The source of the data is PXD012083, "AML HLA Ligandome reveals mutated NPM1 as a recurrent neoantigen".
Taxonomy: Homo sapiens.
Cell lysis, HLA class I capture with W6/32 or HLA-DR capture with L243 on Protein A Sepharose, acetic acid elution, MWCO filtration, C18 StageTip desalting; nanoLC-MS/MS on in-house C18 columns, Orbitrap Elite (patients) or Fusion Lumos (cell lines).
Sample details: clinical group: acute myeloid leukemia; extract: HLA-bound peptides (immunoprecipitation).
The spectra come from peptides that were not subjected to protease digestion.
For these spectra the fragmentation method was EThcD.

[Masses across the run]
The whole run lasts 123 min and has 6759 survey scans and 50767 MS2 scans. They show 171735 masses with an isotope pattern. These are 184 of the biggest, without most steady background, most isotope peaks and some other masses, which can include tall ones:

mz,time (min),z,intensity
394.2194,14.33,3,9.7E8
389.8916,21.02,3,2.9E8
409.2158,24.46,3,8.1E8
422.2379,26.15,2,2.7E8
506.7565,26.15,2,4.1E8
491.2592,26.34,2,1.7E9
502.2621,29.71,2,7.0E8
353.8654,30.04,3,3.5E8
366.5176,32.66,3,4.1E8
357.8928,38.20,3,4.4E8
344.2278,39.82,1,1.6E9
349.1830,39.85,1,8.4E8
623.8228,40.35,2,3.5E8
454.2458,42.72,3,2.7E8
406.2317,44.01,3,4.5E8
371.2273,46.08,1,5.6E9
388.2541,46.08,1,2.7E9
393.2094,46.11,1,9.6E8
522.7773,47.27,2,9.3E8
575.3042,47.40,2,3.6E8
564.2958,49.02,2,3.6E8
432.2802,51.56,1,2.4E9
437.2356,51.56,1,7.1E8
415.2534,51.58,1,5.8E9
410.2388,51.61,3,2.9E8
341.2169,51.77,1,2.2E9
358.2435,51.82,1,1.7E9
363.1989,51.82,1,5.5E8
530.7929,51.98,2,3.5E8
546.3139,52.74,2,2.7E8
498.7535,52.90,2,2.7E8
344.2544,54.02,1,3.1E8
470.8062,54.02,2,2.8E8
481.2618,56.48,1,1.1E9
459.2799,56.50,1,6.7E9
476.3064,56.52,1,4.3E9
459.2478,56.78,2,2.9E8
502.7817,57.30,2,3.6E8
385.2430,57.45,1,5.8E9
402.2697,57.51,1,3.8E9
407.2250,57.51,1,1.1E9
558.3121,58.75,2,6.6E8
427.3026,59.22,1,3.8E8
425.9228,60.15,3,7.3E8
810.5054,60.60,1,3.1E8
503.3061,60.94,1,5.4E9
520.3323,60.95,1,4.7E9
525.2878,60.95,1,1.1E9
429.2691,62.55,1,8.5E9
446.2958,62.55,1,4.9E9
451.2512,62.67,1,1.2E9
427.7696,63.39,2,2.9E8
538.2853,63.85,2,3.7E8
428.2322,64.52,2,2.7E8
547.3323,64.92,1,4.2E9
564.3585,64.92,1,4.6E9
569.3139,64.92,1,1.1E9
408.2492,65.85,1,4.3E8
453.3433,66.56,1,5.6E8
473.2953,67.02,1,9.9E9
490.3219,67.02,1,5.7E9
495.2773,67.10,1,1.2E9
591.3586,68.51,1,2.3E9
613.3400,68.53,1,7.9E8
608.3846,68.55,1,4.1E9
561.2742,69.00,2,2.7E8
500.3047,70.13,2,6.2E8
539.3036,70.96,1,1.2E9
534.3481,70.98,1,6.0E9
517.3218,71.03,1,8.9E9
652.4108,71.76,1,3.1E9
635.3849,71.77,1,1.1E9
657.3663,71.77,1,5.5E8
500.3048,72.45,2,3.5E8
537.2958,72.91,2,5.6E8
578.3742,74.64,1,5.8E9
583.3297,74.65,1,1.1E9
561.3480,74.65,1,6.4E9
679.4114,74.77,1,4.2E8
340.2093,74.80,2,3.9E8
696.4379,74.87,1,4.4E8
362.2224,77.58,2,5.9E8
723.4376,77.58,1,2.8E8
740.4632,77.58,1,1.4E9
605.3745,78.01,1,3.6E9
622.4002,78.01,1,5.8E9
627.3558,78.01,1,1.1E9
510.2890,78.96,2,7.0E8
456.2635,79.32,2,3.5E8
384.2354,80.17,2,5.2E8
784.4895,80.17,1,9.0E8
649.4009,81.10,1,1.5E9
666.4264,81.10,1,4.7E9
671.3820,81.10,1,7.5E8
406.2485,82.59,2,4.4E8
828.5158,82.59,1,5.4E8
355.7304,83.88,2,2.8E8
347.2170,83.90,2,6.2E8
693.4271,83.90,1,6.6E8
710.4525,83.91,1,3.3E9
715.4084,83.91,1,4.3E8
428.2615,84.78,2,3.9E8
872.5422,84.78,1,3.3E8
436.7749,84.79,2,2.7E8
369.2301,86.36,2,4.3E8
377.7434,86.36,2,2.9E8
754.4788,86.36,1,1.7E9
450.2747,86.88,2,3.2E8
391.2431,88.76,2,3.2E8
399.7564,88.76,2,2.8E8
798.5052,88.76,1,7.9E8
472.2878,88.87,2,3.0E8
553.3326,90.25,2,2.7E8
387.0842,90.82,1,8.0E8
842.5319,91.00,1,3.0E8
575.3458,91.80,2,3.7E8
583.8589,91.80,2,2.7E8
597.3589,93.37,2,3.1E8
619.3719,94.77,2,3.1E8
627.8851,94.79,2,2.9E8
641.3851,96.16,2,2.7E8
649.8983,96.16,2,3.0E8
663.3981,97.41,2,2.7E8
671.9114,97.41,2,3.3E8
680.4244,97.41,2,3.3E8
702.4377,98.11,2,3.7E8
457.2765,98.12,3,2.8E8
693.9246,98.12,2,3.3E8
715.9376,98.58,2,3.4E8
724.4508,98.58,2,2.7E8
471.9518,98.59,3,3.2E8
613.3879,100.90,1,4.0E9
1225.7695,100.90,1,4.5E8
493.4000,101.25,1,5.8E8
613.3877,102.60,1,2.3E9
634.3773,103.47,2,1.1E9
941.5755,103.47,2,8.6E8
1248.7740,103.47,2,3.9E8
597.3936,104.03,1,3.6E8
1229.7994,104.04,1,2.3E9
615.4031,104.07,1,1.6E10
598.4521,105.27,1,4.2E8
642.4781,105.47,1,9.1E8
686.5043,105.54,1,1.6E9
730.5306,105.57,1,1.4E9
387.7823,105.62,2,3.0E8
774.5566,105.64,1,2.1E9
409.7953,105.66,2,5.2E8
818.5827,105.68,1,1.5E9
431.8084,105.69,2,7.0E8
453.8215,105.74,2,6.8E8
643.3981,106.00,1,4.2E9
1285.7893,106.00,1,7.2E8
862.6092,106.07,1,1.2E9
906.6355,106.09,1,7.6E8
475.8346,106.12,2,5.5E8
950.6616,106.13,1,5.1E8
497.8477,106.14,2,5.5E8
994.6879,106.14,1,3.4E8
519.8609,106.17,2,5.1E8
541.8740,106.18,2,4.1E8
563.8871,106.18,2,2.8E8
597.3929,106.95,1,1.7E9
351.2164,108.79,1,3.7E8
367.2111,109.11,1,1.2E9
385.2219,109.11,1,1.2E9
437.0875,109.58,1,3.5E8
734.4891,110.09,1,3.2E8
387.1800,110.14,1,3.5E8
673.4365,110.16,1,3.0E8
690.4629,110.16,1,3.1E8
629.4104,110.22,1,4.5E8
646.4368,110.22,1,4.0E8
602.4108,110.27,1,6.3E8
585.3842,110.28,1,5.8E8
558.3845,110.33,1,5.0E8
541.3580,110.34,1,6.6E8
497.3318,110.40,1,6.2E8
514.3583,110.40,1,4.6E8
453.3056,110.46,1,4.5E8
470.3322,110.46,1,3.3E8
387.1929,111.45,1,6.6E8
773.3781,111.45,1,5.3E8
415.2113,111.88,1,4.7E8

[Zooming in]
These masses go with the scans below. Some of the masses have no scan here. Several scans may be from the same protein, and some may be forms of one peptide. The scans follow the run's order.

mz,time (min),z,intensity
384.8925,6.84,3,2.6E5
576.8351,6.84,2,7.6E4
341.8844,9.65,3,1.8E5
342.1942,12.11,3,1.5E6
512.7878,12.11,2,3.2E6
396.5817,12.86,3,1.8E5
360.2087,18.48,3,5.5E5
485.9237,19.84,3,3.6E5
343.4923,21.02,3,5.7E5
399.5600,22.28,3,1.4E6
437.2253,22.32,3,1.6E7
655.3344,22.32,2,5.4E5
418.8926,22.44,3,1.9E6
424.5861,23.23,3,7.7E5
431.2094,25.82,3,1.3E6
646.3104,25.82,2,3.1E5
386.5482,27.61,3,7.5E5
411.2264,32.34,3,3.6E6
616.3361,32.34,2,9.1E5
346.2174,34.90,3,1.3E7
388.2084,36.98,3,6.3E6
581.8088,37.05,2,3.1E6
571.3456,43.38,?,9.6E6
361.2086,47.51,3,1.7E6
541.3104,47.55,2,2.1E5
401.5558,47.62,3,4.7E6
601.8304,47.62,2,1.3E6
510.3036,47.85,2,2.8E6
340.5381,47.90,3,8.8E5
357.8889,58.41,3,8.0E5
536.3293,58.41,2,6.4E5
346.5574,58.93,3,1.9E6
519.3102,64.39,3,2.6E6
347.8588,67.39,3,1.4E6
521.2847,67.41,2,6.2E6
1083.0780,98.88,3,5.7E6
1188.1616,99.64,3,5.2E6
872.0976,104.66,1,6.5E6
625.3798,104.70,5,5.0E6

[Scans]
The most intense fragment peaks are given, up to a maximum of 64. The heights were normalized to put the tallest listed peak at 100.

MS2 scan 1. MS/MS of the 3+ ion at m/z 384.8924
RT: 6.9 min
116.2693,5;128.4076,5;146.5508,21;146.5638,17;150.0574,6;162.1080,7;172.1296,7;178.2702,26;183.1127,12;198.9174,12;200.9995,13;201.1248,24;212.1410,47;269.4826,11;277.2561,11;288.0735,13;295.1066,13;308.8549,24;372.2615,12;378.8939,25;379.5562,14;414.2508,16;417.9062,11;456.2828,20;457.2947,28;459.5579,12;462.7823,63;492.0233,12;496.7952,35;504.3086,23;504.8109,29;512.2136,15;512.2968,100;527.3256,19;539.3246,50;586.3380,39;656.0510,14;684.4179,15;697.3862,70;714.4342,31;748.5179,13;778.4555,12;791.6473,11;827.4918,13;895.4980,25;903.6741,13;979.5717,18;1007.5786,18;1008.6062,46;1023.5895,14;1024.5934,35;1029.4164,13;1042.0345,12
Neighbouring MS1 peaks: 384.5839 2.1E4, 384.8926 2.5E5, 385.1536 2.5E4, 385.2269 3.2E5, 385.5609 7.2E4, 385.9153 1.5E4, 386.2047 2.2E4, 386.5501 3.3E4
What it could be:
- EVPPKETPKK: firm
Labelled peaks:
m/z 512.2968: c(9)(2+)
m/z 697.3862: c(6)
m/z 462.7823: y(8)(2+)
m/z 586.3380: z(5)
m/z 714.4342: z(6)
m/z 504.8109: z(9)(2+) iso1
m/z 457.2947: z(4)
m/z 378.8939: parent-18(3+)
m/z 895.4980: c(8)
m/z 308.8549: y(8)(3+)
m/z 201.1248: a(2)
m/z 504.3086: z(9)(2+)
m/z 456.2828: y(4)-17
m/z 414.2508: y(7)(2+)
m/z 1023.5895: c(9)
m/z 827.4918: y(7)
m/z 372.2615: y(3)

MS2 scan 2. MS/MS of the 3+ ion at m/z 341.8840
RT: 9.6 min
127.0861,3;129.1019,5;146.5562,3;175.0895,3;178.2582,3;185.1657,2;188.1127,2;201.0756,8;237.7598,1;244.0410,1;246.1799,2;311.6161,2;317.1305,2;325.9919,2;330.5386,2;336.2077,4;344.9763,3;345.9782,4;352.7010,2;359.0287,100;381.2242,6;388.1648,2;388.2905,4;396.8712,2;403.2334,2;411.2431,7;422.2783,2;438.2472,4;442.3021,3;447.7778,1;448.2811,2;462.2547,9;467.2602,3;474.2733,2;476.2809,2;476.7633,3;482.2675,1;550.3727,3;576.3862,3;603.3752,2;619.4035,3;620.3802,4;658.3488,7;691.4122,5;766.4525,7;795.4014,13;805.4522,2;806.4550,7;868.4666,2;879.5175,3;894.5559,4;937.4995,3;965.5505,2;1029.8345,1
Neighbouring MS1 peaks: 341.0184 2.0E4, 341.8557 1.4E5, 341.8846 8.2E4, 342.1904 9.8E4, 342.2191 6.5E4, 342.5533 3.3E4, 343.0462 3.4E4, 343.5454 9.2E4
What it could be:
- KLYKCIKK: good
Labelled peaks:
m/z 766.4525: c(6)
m/z 129.1019: y(1)-18
m/z 388.2905: y(3)
m/z 894.5559: c(7)
m/z 336.2077: parent-17(3+)
m/z 550.3727: c(4)
m/z 879.5175: z(7)
m/z 619.4035: y(5)
m/z 448.2811: y(7)(2+)
m/z 603.3752: z(5)
m/z 422.2783: c(3)
m/z 474.2733: y(4)-17
m/z 447.7778: c(7)(2+)

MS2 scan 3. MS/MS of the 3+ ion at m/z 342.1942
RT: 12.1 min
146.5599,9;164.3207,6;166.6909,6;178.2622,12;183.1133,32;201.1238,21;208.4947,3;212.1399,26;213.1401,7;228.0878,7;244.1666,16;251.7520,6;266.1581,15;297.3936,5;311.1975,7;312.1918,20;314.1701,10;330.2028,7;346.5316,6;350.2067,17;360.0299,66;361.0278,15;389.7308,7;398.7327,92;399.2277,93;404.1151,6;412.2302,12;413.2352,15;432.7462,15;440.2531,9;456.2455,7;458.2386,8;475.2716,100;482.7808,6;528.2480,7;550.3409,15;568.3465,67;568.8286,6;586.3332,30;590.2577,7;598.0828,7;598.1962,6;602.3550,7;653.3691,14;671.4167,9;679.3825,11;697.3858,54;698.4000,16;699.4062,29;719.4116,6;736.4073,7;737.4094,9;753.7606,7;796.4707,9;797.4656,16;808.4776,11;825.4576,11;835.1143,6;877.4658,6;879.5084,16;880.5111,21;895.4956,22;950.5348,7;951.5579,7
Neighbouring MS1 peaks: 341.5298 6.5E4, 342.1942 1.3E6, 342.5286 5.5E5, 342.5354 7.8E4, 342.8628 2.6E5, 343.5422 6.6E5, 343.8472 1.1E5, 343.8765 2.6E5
Against scan 1, this peptide measures about 128.09 Da lighter. The peaks in common include that scan's c(6) and c(8). Moved by the same mass, divided by the ion's charge: scan 1's y(3) to 244.1666 (y(2) here), y(7) to 699.4062 (y(6) here), y(7)(2+) to 350.2067 (y(6)(2+) here), y(8)(2+) to 398.7327 (y(7)(2+) here), y(8)(3+) to 266.1581 (y(7)(3+) here).
What it could be:
- EVPPKETPK: firm
Labelled peaks:
m/z 398.7327: y(7)(2+)
m/z 568.3465: c(5)
m/z 697.3858: c(6)
m/z 586.3332: z(5)
m/z 699.4062: y(6)
m/z 895.4956: c(8)
m/z 880.5111: z(8)+1
m/z 201.1238: a(2)
m/z 350.2067: y(6)(2+)
m/z 244.1666: y(2)
m/z 879.5084: z(8)
m/z 266.1581: y(7)(3+)
m/z 440.2531: c(4)
m/z 458.2386: z(4)
m/z 456.2455: y(4)-18
m/z 389.7308: y(7)-18(2+)
m/z 330.2028: z(3)+1
m/z 602.3550: y(5)

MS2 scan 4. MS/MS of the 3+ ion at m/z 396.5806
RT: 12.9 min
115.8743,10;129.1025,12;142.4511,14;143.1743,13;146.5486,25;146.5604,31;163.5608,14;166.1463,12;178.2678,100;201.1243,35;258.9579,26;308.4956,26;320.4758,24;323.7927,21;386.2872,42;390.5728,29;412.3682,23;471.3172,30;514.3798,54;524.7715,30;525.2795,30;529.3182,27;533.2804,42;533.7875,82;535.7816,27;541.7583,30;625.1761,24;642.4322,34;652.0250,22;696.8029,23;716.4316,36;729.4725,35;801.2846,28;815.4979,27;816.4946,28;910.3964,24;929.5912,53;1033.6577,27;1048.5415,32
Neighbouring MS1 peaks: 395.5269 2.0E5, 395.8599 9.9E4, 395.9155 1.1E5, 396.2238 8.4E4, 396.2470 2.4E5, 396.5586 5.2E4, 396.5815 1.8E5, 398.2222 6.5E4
What it could be: unknown

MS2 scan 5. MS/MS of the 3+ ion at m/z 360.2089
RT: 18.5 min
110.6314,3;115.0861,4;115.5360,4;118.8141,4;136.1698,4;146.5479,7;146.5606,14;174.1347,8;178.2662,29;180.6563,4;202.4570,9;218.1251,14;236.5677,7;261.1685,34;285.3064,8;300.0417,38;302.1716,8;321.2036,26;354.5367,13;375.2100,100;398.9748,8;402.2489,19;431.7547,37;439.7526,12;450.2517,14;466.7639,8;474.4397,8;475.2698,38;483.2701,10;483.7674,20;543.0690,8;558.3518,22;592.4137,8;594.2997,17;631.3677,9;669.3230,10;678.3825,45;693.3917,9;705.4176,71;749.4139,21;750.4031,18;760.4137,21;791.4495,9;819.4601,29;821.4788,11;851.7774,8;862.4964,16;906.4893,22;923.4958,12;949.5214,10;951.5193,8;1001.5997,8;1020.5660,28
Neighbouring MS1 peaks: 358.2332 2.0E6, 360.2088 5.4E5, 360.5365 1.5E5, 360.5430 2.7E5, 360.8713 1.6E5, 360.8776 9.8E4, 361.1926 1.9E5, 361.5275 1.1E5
What it could be:
- RSNFRAISK: firm
Labelled peaks:
m/z 375.2100: c(3)
m/z 705.4176: z(6)
m/z 678.3825: c(5)
m/z 475.2698: c(8)(2+)
m/z 431.7547: c(7)(2+)
m/z 261.1685: c(2)
m/z 819.4601: z(7)
m/z 558.3518: z(5)
m/z 906.4893: z(8)
m/z 749.4139: c(6)
m/z 402.2489: z(4)
m/z 862.4964: c(7)
m/z 218.1251: z(2)
m/z 354.5367: parent-17(3+)
m/z 949.5214: c(8)
m/z 466.7639: b(8)(2+)
m/z 174.1347: c(1)

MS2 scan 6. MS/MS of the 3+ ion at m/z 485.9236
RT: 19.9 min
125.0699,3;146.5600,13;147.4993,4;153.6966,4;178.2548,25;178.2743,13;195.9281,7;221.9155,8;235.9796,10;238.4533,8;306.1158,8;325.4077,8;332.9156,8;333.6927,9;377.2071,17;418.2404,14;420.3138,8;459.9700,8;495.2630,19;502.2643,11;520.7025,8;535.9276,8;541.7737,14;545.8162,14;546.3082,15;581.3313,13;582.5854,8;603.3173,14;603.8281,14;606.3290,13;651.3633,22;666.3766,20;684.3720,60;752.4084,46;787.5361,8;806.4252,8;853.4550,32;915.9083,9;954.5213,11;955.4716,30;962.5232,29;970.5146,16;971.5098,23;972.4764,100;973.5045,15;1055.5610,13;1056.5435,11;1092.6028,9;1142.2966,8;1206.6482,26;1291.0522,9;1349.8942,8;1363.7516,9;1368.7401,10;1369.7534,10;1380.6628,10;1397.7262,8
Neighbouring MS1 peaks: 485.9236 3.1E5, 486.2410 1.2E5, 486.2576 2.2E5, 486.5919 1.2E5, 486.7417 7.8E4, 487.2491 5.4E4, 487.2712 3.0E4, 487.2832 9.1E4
What it could be:
- FSDKRTTTTRVGS: firm
Labelled peaks:
m/z 684.3720: c(12)(2+)
m/z 752.4084: c(6)
m/z 853.4550: c(7)
m/z 962.5232: z(9)
m/z 1206.6482: z(11)+1
m/z 651.3633: c(5)
m/z 495.2630: c(4)
m/z 545.8162: z(10)(2+)
m/z 418.2404: y(4)
m/z 603.3173: z(11)(2+)
m/z 1055.5610: c(9)
m/z 606.3290: c(10)(2+)
m/z 954.5213: c(8)
m/z 502.2643: y(5)-17
m/z 806.4252: z(8)

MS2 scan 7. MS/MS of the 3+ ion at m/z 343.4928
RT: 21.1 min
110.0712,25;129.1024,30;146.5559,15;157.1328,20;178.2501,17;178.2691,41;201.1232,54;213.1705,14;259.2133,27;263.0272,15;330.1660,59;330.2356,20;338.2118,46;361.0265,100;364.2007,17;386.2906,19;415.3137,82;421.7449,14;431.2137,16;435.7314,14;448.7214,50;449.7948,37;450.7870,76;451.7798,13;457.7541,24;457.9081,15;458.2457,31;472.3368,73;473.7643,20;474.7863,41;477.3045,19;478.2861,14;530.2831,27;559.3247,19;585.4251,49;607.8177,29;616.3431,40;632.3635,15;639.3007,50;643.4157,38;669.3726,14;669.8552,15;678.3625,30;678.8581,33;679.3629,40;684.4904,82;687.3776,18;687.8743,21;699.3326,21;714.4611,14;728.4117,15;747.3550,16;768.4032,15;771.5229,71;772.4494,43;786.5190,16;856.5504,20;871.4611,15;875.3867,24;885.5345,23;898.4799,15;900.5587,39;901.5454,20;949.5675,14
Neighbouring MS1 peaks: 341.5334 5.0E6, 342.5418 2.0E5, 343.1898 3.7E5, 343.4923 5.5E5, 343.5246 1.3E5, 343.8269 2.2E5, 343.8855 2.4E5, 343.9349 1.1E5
What it could be:
- HEAHFKEM: fair
Labelled peaks:
m/z 448.7214: c(7)(2+)
m/z 639.3007: c(5)
m/z 110.0712: immonium H
m/z 875.3867: z(7)

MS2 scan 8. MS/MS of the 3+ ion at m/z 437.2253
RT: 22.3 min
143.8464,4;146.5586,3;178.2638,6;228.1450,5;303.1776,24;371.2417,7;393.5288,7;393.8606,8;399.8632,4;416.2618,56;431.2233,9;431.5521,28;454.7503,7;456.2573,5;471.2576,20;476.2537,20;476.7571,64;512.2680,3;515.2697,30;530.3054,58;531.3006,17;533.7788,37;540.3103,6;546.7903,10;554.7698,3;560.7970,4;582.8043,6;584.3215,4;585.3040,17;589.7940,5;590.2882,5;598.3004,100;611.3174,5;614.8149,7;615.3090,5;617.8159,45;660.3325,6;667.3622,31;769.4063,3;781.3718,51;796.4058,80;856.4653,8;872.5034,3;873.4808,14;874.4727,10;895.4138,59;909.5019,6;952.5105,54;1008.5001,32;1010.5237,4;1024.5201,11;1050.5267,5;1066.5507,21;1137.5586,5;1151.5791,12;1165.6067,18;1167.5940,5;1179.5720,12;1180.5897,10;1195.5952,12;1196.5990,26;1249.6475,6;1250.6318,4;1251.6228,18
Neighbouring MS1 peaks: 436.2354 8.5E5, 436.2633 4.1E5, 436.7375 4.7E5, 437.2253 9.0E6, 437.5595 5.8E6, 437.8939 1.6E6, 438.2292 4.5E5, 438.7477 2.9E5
What it could be:
- ERINHERNEL: firm
Labelled peaks:
m/z 598.3004: c(9)(2+)
m/z 796.4058: c(6)
m/z 476.7571: c(7)(2+)
m/z 895.4138: z(7)
m/z 530.3054: c(4)
m/z 416.2618: c(3)
m/z 952.5105: c(7)
m/z 781.3718: z(6)
m/z 533.7788: c(8)(2+)
m/z 1008.5001: z(8)
m/z 667.3622: c(5)
m/z 515.2697: z(4)
m/z 431.5521: parent-17(3+)
m/z 303.1776: c(2)
m/z 1066.5507: c(8)
m/z 1165.6067: z(9)+1
m/z 1195.5952: c(9)
m/z 1024.5201: y(8)
m/z 431.2233: parent-18(3+)
m/z 371.2417: a(3)
m/z 582.8043: z(9)(2+)
m/z 660.3325: y(5)

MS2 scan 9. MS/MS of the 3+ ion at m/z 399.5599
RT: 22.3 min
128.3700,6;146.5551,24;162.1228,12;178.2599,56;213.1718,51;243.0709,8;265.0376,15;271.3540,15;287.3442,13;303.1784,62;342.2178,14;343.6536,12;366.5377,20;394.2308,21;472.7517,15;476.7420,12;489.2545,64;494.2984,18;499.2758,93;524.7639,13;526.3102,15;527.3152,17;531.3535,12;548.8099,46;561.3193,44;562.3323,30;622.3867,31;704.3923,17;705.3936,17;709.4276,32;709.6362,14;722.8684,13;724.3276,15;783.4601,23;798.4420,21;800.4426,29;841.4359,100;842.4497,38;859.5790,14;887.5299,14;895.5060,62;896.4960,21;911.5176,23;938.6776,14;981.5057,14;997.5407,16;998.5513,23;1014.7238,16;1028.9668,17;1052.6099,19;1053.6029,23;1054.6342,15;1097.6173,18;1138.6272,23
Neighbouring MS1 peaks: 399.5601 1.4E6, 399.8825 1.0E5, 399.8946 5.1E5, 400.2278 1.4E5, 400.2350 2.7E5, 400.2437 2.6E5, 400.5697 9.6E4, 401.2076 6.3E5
What it could be:
- ERWSKHRVV: firm
Labelled peaks:
m/z 841.4359: c(6)
m/z 499.2758: c(7)(2+)
m/z 489.2545: c(3)
m/z 303.1784: c(2)
m/z 895.5060: z(7)
m/z 548.8099: c(8)(2+)
m/z 709.4276: z(6)
m/z 622.3867: z(5)
m/z 911.5176: y(7)
m/z 1052.6099: z(8)+1
m/z 494.2984: z(4)
m/z 704.3923: c(5)
m/z 997.5407: c(7)
m/z 526.3102: z(8)(2+)

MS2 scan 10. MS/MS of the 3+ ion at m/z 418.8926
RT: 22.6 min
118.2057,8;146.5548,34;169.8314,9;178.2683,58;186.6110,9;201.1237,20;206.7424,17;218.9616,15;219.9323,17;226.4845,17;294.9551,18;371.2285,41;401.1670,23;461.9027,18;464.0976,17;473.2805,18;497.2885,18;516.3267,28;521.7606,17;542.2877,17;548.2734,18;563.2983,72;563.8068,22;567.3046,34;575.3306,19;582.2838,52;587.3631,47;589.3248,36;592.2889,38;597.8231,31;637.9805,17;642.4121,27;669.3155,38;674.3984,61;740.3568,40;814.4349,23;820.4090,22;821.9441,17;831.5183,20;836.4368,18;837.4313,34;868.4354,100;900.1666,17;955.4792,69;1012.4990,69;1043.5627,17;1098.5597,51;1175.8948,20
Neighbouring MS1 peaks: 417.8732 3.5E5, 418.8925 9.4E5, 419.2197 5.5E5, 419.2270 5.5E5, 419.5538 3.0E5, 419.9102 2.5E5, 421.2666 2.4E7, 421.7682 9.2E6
What it could be:
- NMYRSAKSGLK: firm
Labelled peaks:
m/z 868.4354: c(7)
m/z 563.2983: c(10)(2+)
m/z 955.4792: c(8)
m/z 1012.4990: c(9)
m/z 674.3984: z(7)
m/z 582.2838: c(4)
m/z 587.3631: z(6)
m/z 740.3568: c(6)
m/z 669.3155: c(5)
m/z 516.3267: z(5)
m/z 497.2885: z(9)(2+)

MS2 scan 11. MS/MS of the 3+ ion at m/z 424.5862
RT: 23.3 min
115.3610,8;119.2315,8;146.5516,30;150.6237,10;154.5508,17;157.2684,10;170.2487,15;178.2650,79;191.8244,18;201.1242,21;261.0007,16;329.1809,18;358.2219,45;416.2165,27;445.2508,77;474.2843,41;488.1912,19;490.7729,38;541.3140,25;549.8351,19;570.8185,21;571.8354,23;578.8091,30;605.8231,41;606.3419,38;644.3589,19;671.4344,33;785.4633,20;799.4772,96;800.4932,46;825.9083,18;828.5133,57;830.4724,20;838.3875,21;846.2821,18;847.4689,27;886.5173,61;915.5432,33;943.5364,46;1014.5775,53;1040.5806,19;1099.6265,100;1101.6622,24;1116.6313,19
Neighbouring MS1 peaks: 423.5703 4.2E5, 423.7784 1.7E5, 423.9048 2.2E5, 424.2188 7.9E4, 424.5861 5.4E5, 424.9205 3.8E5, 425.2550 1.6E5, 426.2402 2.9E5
What it could be:
- RSPSLLQSGAKK: firm
Labelled peaks:
m/z 1099.6265: z(11)
m/z 799.4772: c(7)
m/z 445.2508: c(4)
m/z 886.5173: c(8)
m/z 828.5133: z(8)
m/z 1014.5775: c(10)
m/z 943.5364: c(9)
m/z 358.2219: c(3)
m/z 474.2843: z(5)
m/z 490.7729: b(10)-17(2+)
m/z 915.5432: z(9)
m/z 671.4344: c(6)
m/z 541.3140: b(5)
m/z 571.8354: c(11)(2+)
m/z 201.1242: int SL
m/z 329.1809: int LQS

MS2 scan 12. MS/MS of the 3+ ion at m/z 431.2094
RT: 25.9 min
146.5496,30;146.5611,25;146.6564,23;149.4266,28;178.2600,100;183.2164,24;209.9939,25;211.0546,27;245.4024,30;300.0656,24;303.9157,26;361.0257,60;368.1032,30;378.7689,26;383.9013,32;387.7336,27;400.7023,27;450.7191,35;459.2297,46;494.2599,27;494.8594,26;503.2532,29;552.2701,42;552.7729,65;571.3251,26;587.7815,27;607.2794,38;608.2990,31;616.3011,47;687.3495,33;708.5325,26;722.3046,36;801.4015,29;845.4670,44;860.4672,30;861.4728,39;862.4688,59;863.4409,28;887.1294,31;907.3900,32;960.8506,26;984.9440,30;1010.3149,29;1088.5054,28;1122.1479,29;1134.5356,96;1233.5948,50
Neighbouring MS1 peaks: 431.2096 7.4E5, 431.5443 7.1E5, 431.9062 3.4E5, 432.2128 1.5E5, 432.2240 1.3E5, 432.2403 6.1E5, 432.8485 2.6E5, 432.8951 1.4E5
What it could be:
- TSWTNDQGARR: firm
Labelled peaks:
m/z 1134.5356: c(10)
m/z 459.2297: y(8)(2+)
m/z 552.2701: y(9)(2+)
m/z 607.2794: c(5)
m/z 722.3046: c(6)
m/z 450.7191: y(8)-17(2+)
m/z 687.3495: z(6)+1
m/z 907.3900: c(8)
m/z 801.4015: z(7)+1
m/z 400.7023: z(7)(2+)
m/z 587.7815: z(10)(2+)
m/z 571.3251: z(5)

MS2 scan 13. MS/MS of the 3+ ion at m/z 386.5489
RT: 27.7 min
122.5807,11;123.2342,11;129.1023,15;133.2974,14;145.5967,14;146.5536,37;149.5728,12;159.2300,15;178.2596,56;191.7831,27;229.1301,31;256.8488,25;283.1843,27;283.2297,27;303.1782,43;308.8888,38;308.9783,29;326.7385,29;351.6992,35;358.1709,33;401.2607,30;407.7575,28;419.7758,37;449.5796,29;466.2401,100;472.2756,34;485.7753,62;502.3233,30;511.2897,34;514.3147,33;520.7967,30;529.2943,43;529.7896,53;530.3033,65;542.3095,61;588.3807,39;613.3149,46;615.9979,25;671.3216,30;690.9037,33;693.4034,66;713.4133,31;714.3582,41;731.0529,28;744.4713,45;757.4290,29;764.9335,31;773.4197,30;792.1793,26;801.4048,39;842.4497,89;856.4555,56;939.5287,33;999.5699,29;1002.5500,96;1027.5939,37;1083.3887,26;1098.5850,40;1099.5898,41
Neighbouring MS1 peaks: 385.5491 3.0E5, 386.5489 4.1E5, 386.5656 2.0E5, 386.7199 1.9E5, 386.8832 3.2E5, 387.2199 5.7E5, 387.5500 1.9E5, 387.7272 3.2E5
What it could be:
- ERYFTKKSV: firm
Labelled peaks:
m/z 466.2401: c(3)
m/z 842.4497: c(6)
m/z 693.4034: z(6)
m/z 485.7753: c(7)(2+)
m/z 856.4555: z(7)
m/z 613.3149: c(4)
m/z 529.2943: c(8)(2+)
m/z 303.1782: c(2)
m/z 714.3582: c(5)

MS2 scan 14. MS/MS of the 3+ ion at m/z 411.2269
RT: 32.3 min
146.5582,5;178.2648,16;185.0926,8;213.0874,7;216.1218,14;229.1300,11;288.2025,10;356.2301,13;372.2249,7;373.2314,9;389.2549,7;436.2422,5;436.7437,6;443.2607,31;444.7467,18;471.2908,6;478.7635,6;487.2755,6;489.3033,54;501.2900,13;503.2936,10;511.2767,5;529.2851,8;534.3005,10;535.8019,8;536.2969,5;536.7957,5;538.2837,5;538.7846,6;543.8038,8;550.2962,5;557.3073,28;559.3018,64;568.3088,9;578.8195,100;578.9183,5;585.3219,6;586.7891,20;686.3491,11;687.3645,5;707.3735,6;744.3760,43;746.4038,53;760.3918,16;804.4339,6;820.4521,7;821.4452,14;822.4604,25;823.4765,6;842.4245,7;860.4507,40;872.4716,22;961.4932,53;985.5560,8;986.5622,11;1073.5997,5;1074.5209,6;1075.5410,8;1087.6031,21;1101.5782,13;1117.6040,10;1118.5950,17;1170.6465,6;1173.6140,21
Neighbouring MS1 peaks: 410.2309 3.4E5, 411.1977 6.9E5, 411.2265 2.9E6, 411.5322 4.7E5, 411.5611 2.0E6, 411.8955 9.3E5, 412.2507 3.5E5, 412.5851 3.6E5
What it could be:
- ETIKQENTRL: firm
Labelled peaks:
m/z 559.3018: c(9)(2+)
m/z 489.3033: c(4)
m/z 746.4038: c(6)
m/z 961.4932: c(8)
m/z 744.3760: z(6)
m/z 860.4507: c(7)
m/z 872.4716: z(7)
m/z 1087.6031: z(9)+1
m/z 444.7467: y(7)(2+)
m/z 760.3918: y(6)
m/z 501.2900: y(8)(2+)
m/z 986.5622: z(8)+1
m/z 503.2936: y(4)
m/z 1117.6040: c(9)
m/z 288.2025: y(2)
m/z 373.2314: z(3)
m/z 985.5560: z(8)
m/z 543.8038: z(9)(2+)
m/z 389.2549: y(3)
m/z 372.2249: y(3)-17
m/z 213.0874: b(2)-18
m/z 487.2755: z(4)
m/z 436.7437: z(7)(2+)
m/z 471.2908: int TIKQ

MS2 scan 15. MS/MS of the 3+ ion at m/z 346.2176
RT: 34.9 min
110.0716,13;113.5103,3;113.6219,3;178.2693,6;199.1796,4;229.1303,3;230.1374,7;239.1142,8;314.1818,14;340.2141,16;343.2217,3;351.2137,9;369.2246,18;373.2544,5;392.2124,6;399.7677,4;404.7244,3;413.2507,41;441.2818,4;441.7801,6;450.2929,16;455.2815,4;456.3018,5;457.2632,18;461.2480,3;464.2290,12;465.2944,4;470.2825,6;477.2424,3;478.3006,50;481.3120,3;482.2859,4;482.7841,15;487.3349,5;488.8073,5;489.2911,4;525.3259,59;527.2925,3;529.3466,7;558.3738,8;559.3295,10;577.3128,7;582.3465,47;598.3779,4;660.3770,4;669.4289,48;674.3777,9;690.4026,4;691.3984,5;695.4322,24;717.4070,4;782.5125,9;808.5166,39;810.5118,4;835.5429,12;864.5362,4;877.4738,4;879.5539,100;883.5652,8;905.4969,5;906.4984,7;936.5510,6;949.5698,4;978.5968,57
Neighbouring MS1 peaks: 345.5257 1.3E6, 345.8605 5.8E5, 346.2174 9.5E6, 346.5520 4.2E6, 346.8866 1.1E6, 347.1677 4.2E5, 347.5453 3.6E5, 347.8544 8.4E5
What it could be:
- HTIRGLIAR: firm
Labelled peaks:
m/z 879.5539: c(8)
m/z 525.3259: c(4)
m/z 669.4289: z(6)
m/z 582.3465: c(5)
m/z 808.5166: c(7)
m/z 695.4322: c(6)
m/z 369.2246: c(3)
m/z 450.2929: y(8)(2+)
m/z 340.2141: parent-18(3+)
m/z 110.0716: immonium H
m/z 782.5125: z(7)
m/z 239.1142: b(2)
m/z 883.5652: z(8)
m/z 230.1374: z(2)
m/z 529.3466: y(5)
m/z 441.7801: y(8)-17(2+)
m/z 456.3018: z(4)
m/z 399.7677: y(7)(2+)
m/z 343.2217: z(3)
m/z 229.1303: y(2)-17

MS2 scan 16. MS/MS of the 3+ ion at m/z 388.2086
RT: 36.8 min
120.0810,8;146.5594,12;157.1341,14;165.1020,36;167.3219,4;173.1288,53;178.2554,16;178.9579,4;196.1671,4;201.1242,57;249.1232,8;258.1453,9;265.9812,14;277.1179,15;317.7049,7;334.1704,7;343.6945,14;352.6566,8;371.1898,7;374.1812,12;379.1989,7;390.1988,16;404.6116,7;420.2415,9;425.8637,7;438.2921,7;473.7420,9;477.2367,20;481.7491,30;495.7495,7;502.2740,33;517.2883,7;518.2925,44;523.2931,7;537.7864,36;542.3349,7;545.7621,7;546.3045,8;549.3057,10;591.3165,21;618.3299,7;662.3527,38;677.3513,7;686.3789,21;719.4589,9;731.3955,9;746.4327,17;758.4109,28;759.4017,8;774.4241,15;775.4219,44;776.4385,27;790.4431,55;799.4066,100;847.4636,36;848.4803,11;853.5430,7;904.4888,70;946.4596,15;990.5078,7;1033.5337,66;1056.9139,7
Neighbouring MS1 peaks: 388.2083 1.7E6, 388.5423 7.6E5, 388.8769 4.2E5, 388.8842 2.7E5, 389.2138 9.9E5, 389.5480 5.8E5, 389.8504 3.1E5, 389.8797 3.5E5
What it could be:
- SIFEPAKGGEK: firm
Labelled peaks:
m/z 799.4066: z(8)
m/z 904.4888: c(9)
m/z 1033.5337: c(10)
m/z 201.1242: b(2)
m/z 790.4431: c(7)
m/z 173.1288: a(2)
m/z 518.2925: y(5)
m/z 662.3527: c(6)
m/z 847.4636: c(8)
m/z 502.2740: z(5)
m/z 481.7491: y(9)(2+)
m/z 591.3165: c(5)
m/z 686.3789: y(7)
m/z 477.2367: b(4)
m/z 390.1988: y(4)
m/z 277.1179: int FE
m/z 946.4596: z(9)
m/z 343.6945: y(7)(2+)
m/z 374.1812: z(4)
m/z 473.7420: z(9)(2+)
m/z 258.1453: y(2)-18
m/z 249.1232: int FE-28
m/z 120.0810: immonium F

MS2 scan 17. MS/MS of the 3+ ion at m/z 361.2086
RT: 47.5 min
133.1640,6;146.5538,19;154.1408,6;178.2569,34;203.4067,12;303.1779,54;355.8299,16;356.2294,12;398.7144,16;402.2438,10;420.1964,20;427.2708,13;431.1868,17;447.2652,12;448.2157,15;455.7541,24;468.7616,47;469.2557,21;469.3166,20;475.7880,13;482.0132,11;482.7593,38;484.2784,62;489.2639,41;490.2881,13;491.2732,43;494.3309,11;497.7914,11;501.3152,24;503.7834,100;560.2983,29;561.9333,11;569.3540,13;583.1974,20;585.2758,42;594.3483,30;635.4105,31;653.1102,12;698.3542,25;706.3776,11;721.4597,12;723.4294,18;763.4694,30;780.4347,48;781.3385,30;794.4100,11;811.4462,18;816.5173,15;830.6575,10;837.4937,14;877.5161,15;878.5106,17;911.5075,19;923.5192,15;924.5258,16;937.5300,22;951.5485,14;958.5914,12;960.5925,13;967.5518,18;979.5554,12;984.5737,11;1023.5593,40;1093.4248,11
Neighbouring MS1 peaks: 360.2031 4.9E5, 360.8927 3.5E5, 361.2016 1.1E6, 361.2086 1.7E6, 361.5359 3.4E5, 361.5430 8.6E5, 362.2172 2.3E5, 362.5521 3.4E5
What it could be:
- STNQHIIRL: firm
Labelled peaks:
m/z 484.2784: c(8)(2+)
m/z 585.2758: c(5)
m/z 635.4105: z(5)
m/z 763.4694: z(6)
m/z 698.3542: c(6)
m/z 811.4462: c(7)
m/z 967.5518: c(8)
m/z 431.1868: b(4)
m/z 877.5161: z(7)
m/z 448.2157: c(4)
m/z 447.2652: y(7)(2+)
m/z 794.4100: b(7)
m/z 497.7914: y(8)(2+)

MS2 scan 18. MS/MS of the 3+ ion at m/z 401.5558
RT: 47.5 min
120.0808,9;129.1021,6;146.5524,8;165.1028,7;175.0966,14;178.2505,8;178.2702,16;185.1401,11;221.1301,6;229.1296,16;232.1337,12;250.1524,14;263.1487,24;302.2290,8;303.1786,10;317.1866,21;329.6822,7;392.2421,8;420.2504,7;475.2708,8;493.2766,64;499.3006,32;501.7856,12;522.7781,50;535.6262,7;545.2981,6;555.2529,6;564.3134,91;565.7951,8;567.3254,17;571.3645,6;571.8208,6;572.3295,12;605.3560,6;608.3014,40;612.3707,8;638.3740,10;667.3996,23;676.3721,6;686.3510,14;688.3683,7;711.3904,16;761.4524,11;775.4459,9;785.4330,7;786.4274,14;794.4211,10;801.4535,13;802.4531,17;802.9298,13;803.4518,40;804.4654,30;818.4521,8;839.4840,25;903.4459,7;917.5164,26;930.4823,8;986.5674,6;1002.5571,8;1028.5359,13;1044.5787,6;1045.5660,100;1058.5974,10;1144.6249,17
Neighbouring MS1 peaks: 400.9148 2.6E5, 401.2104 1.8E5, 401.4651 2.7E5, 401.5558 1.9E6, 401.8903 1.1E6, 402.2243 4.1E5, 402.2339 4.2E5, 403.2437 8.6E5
What it could be:
- EAFKDIPVQR: firm
Labelled peaks:
m/z 1045.5660: c(9)
m/z 493.2766: c(4)
m/z 608.3014: c(5)
m/z 499.3006: y(4)
m/z 917.5164: c(8)
m/z 839.4840: z(7)
m/z 711.3904: z(6)
m/z 250.1524: y(4)(2+)
m/z 686.3510: b(6)-18
m/z 1028.5359: b(9)
m/z 501.7856: y(8)(2+)
m/z 1058.5974: z(9)+1
m/z 303.1786: y(2)
m/z 120.0808: immonium F
m/z 1002.5571: y(8)
m/z 818.4521: c(7)
m/z 612.3707: y(5)
m/z 420.2504: z(7)(2+)
m/z 986.5674: z(8)

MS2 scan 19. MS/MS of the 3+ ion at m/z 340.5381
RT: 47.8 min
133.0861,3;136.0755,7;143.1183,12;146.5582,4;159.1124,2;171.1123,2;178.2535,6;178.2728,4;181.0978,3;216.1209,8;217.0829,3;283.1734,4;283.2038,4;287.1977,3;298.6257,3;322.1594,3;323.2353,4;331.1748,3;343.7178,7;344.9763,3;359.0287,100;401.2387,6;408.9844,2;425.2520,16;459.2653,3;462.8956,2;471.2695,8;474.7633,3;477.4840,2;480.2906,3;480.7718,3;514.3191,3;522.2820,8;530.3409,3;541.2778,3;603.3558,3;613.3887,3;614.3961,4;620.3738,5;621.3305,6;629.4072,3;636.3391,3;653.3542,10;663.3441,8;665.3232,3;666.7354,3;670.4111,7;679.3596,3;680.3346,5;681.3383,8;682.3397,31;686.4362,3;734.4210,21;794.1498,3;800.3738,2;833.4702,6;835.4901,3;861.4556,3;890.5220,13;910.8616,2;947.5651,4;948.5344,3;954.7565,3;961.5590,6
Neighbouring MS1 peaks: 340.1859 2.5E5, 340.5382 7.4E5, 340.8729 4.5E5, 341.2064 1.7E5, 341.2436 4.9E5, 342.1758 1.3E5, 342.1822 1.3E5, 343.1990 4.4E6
What it could be:
- GIYGVLNRK: firm
Labelled peaks:
m/z 734.4210: c(7)
m/z 425.2520: y(7)(2+)
m/z 890.5220: c(8)
m/z 143.1183: a(2)
m/z 136.0755: immonium Y
m/z 343.7178: y(6)(2+)
m/z 670.4111: z(6)
m/z 833.4702: z(7)
m/z 401.2387: z(3)
m/z 620.3738: c(6)
m/z 614.3961: z(5)+1
m/z 947.5651: z(8)+1
m/z 686.4362: y(6)
m/z 613.3887: z(5)
m/z 514.3191: z(4)
m/z 603.3558: b(6)
m/z 530.3409: y(4)
m/z 629.4072: y(5)
m/z 287.1977: z(2)
m/z 171.1123: b(2)

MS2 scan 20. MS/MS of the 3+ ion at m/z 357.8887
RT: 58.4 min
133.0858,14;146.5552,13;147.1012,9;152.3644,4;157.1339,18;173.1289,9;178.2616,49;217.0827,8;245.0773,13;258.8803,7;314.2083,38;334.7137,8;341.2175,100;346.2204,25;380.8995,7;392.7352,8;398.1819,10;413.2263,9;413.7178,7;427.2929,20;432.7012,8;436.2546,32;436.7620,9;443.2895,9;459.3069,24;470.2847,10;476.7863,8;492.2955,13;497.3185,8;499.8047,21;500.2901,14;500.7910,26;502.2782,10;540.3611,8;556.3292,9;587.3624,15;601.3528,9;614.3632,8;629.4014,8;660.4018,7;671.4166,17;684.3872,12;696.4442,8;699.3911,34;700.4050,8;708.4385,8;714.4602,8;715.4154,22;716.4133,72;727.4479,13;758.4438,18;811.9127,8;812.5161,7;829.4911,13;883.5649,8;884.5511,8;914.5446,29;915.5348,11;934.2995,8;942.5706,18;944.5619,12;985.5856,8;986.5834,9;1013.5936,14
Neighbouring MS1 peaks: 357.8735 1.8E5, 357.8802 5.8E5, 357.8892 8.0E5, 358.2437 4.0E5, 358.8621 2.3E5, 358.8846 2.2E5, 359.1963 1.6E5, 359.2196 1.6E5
What it could be:
- ATRLQELLK: firm
Labelled peaks:
m/z 716.4133: c(6)
m/z 699.3911: b(6)
m/z 346.2204: c(3)
m/z 459.3069: c(4)
m/z 942.5706: c(8)
m/z 587.3624: c(5)
m/z 829.4911: c(7)
m/z 727.4479: z(6)
m/z 492.2955: y(8)-17(2+)
m/z 883.5649: z(7)
m/z 614.3632: z(5)

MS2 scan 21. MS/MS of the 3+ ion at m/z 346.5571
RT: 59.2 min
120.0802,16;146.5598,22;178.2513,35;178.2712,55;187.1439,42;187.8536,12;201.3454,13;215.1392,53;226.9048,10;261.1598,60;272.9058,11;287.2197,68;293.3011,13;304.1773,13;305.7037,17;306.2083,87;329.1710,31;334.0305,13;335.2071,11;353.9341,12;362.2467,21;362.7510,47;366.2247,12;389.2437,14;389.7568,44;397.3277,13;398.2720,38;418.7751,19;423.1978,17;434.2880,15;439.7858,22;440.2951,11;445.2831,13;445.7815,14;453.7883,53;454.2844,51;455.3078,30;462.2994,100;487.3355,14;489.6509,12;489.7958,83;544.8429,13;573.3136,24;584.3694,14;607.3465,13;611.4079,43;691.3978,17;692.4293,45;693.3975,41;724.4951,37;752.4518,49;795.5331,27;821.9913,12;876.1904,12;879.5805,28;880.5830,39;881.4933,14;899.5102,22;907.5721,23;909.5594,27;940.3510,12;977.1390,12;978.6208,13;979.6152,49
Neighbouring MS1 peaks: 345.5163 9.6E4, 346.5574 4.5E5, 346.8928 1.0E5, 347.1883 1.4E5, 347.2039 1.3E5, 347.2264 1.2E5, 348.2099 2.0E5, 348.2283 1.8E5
What it could be:
- LRAPRLAQL: firm
Labelled peaks:
m/z 462.2994: c(8)(2+)
m/z 306.2083: c(5)(2+)
m/z 287.2197: c(2)
m/z 453.7883: b(8)(2+)
m/z 454.2844: y(8)-17(2+)
m/z 752.4518: z(7)
m/z 362.7510: c(6)(2+)
m/z 389.7568: b(7)(2+)
m/z 611.4079: c(5)
m/z 398.2720: c(7)(2+)
m/z 724.4951: c(6)
m/z 455.3078: c(4)
m/z 795.5331: c(7)
m/z 909.5594: z(8)+1
m/z 584.3694: z(5)

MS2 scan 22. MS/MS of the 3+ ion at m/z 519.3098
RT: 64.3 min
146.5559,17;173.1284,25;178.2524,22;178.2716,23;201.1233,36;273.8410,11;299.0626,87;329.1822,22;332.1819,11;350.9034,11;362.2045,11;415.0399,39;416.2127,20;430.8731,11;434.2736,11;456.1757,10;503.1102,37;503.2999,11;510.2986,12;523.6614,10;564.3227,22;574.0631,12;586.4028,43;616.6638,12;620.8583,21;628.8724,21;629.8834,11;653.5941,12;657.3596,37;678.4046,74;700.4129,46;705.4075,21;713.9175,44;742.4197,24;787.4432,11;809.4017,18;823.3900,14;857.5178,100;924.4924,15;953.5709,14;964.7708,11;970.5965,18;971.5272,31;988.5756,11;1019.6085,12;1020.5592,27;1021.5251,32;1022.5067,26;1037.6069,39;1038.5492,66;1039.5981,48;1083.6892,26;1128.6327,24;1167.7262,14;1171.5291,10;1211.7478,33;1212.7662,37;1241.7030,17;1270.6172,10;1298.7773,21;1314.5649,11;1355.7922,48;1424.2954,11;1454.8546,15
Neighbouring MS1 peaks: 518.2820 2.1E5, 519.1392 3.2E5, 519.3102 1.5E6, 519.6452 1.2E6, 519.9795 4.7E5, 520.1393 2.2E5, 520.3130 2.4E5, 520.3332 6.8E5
What it could be:
- SLVIRSPSLLQSGAK: firm
Labelled peaks:
m/z 857.5178: c(8)
m/z 678.4046: y(13)(2+)
m/z 1355.7922: y(13)
m/z 700.4129: z(7)
m/z 713.9175: c(14)(2+)
m/z 586.4028: c(5)
m/z 201.1233: b(2)
m/z 1211.7478: c(11)
m/z 971.5272: z(10)
m/z 1083.6892: c(10)
m/z 173.1284: a(2)
m/z 1128.6327: z(11)+1
m/z 564.3227: z(11)(2+)
m/z 329.1822: int LQS
m/z 620.8583: z(12)(2+)
m/z 628.8724: y(12)(2+)
m/z 1298.7773: c(12)
m/z 705.4075: b(14)(2+)
m/z 970.5965: c(9)
m/z 953.5709: b(9)
m/z 787.4432: z(8)
m/z 362.2045: y(4)

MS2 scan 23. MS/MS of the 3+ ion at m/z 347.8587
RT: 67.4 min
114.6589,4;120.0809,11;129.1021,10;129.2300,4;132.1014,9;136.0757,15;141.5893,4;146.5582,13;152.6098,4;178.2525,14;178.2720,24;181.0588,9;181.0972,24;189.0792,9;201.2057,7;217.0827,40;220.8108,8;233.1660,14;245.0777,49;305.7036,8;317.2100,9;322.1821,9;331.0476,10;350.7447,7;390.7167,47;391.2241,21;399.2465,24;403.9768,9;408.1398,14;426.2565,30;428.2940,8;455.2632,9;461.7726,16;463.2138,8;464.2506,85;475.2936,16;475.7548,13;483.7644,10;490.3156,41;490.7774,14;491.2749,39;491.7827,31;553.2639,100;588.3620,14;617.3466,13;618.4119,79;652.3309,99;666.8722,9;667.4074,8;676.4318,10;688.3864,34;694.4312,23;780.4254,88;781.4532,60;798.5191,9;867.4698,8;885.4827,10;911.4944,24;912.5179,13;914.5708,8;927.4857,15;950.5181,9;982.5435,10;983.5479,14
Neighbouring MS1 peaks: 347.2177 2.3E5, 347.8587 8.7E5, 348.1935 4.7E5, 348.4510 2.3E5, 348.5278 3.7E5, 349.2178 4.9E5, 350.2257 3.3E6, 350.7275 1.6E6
What it could be:
- DEYKVKFL: firm
Labelled peaks:
m/z 553.2639: c(4)
m/z 652.3309: c(5)
m/z 780.4254: c(6)
m/z 464.2506: c(7)(2+)
m/z 618.4119: z(5)
m/z 245.0777: b(2)
m/z 390.7167: c(6)(2+)
m/z 490.3156: z(4)
m/z 217.0827: a(2)
m/z 399.2465: y(6)(2+)
m/z 927.4857: c(7)
m/z 136.0757: immonium Y
m/z 408.1398: b(3)
m/z 120.0809: immonium F
m/z 132.1014: y(1)
m/z 455.2632: y(7)-17(2+)

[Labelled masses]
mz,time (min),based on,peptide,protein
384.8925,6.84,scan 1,EVPPKETPKK,MARCKSL1
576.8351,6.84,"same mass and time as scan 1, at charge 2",EVPPKETPKK,MARCKSL1
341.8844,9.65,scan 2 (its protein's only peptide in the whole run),KLYKCIKK,NHP2 (rests on one peptide)
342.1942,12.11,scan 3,EVPPKETPK,MARCKSL1
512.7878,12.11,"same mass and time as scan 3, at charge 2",EVPPKETPK,MARCKSL1
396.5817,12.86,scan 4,unknown,-
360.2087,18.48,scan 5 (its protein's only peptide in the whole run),RSNFRAISK,VPS33B (rests on one peptide)
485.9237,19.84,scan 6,FSDKRTTTTRVGS,TMED7
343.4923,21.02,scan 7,HEAHFKEM (uncertain),"NUSAP1, if the peptide is right"
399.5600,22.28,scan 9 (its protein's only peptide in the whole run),ERWSKHRVV,DYNC1I2 (rests on one peptide)
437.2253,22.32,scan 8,ERINHERNEL,NDC80
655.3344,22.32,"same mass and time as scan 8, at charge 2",ERINHERNEL,NDC80
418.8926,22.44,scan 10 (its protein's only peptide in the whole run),NMYRSAKSGLK,DENND1C (rests on one peptide)
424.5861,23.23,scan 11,RSPSLLQSGAKK,MYBBP1A
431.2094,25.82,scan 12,TSWTNDQGARR,ZC3HAV1
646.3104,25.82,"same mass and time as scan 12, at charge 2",TSWTNDQGARR,ZC3HAV1
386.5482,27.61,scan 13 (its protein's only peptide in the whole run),ERYFTKKSV,NRDE2 (rests on one peptide)
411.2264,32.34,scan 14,ETIKQENTRL,NDC80
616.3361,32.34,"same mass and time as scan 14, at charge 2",ETIKQENTRL,NDC80
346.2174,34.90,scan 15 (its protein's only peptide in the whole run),HTIRGLIAR,CCHCR1 (rests on one peptide)
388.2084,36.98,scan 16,SIFEPAKGGEK,ADAR
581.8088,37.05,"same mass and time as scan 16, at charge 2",SIFEPAKGGEK,ADAR
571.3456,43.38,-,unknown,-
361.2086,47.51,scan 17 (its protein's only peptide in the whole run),STNQHIIRL,BICDL1 (rests on one peptide)
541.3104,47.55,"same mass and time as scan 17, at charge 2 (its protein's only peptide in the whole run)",STNQHIIRL,BICDL1 (rests on one peptide)
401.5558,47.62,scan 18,EAFKDIPVQR,TDRD7
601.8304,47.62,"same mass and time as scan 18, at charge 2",EAFKDIPVQR,TDRD7
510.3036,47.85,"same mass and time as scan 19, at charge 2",GIYGVLNRK,EEF2
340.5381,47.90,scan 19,GIYGVLNRK,EEF2
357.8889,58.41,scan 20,ATRLQELLK,RRBP1
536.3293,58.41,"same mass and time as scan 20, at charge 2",ATRLQELLK,RRBP1
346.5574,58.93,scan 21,LRAPRLAQL,BIK
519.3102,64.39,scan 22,SLVIRSPSLLQSGAK,MYBBP1A
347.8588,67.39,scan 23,DEYKVKFL,SDF4
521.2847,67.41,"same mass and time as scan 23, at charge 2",DEYKVKFL,SDF4
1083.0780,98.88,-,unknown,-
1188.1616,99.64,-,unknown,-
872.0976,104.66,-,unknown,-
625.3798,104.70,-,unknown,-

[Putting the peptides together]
- Scans 1 and 3: 2 peptides of MARCKS-related protein (MARCKSL1, P49006). These scans cover residues 79-88 of its 195 residues.
- Scans 8 and 14: 2 peptides of Kinetochore protein NDC80 homolog (NDC80, O14777). These scans cover residues 343-352 and 367-376 of its 642 residues.
- Scans 11 and 22: 2 peptides of Myb-binding protein 1A (MYBBP1A, Q9BQG0). These scans cover residues 1303-1318 of its 1328 residues.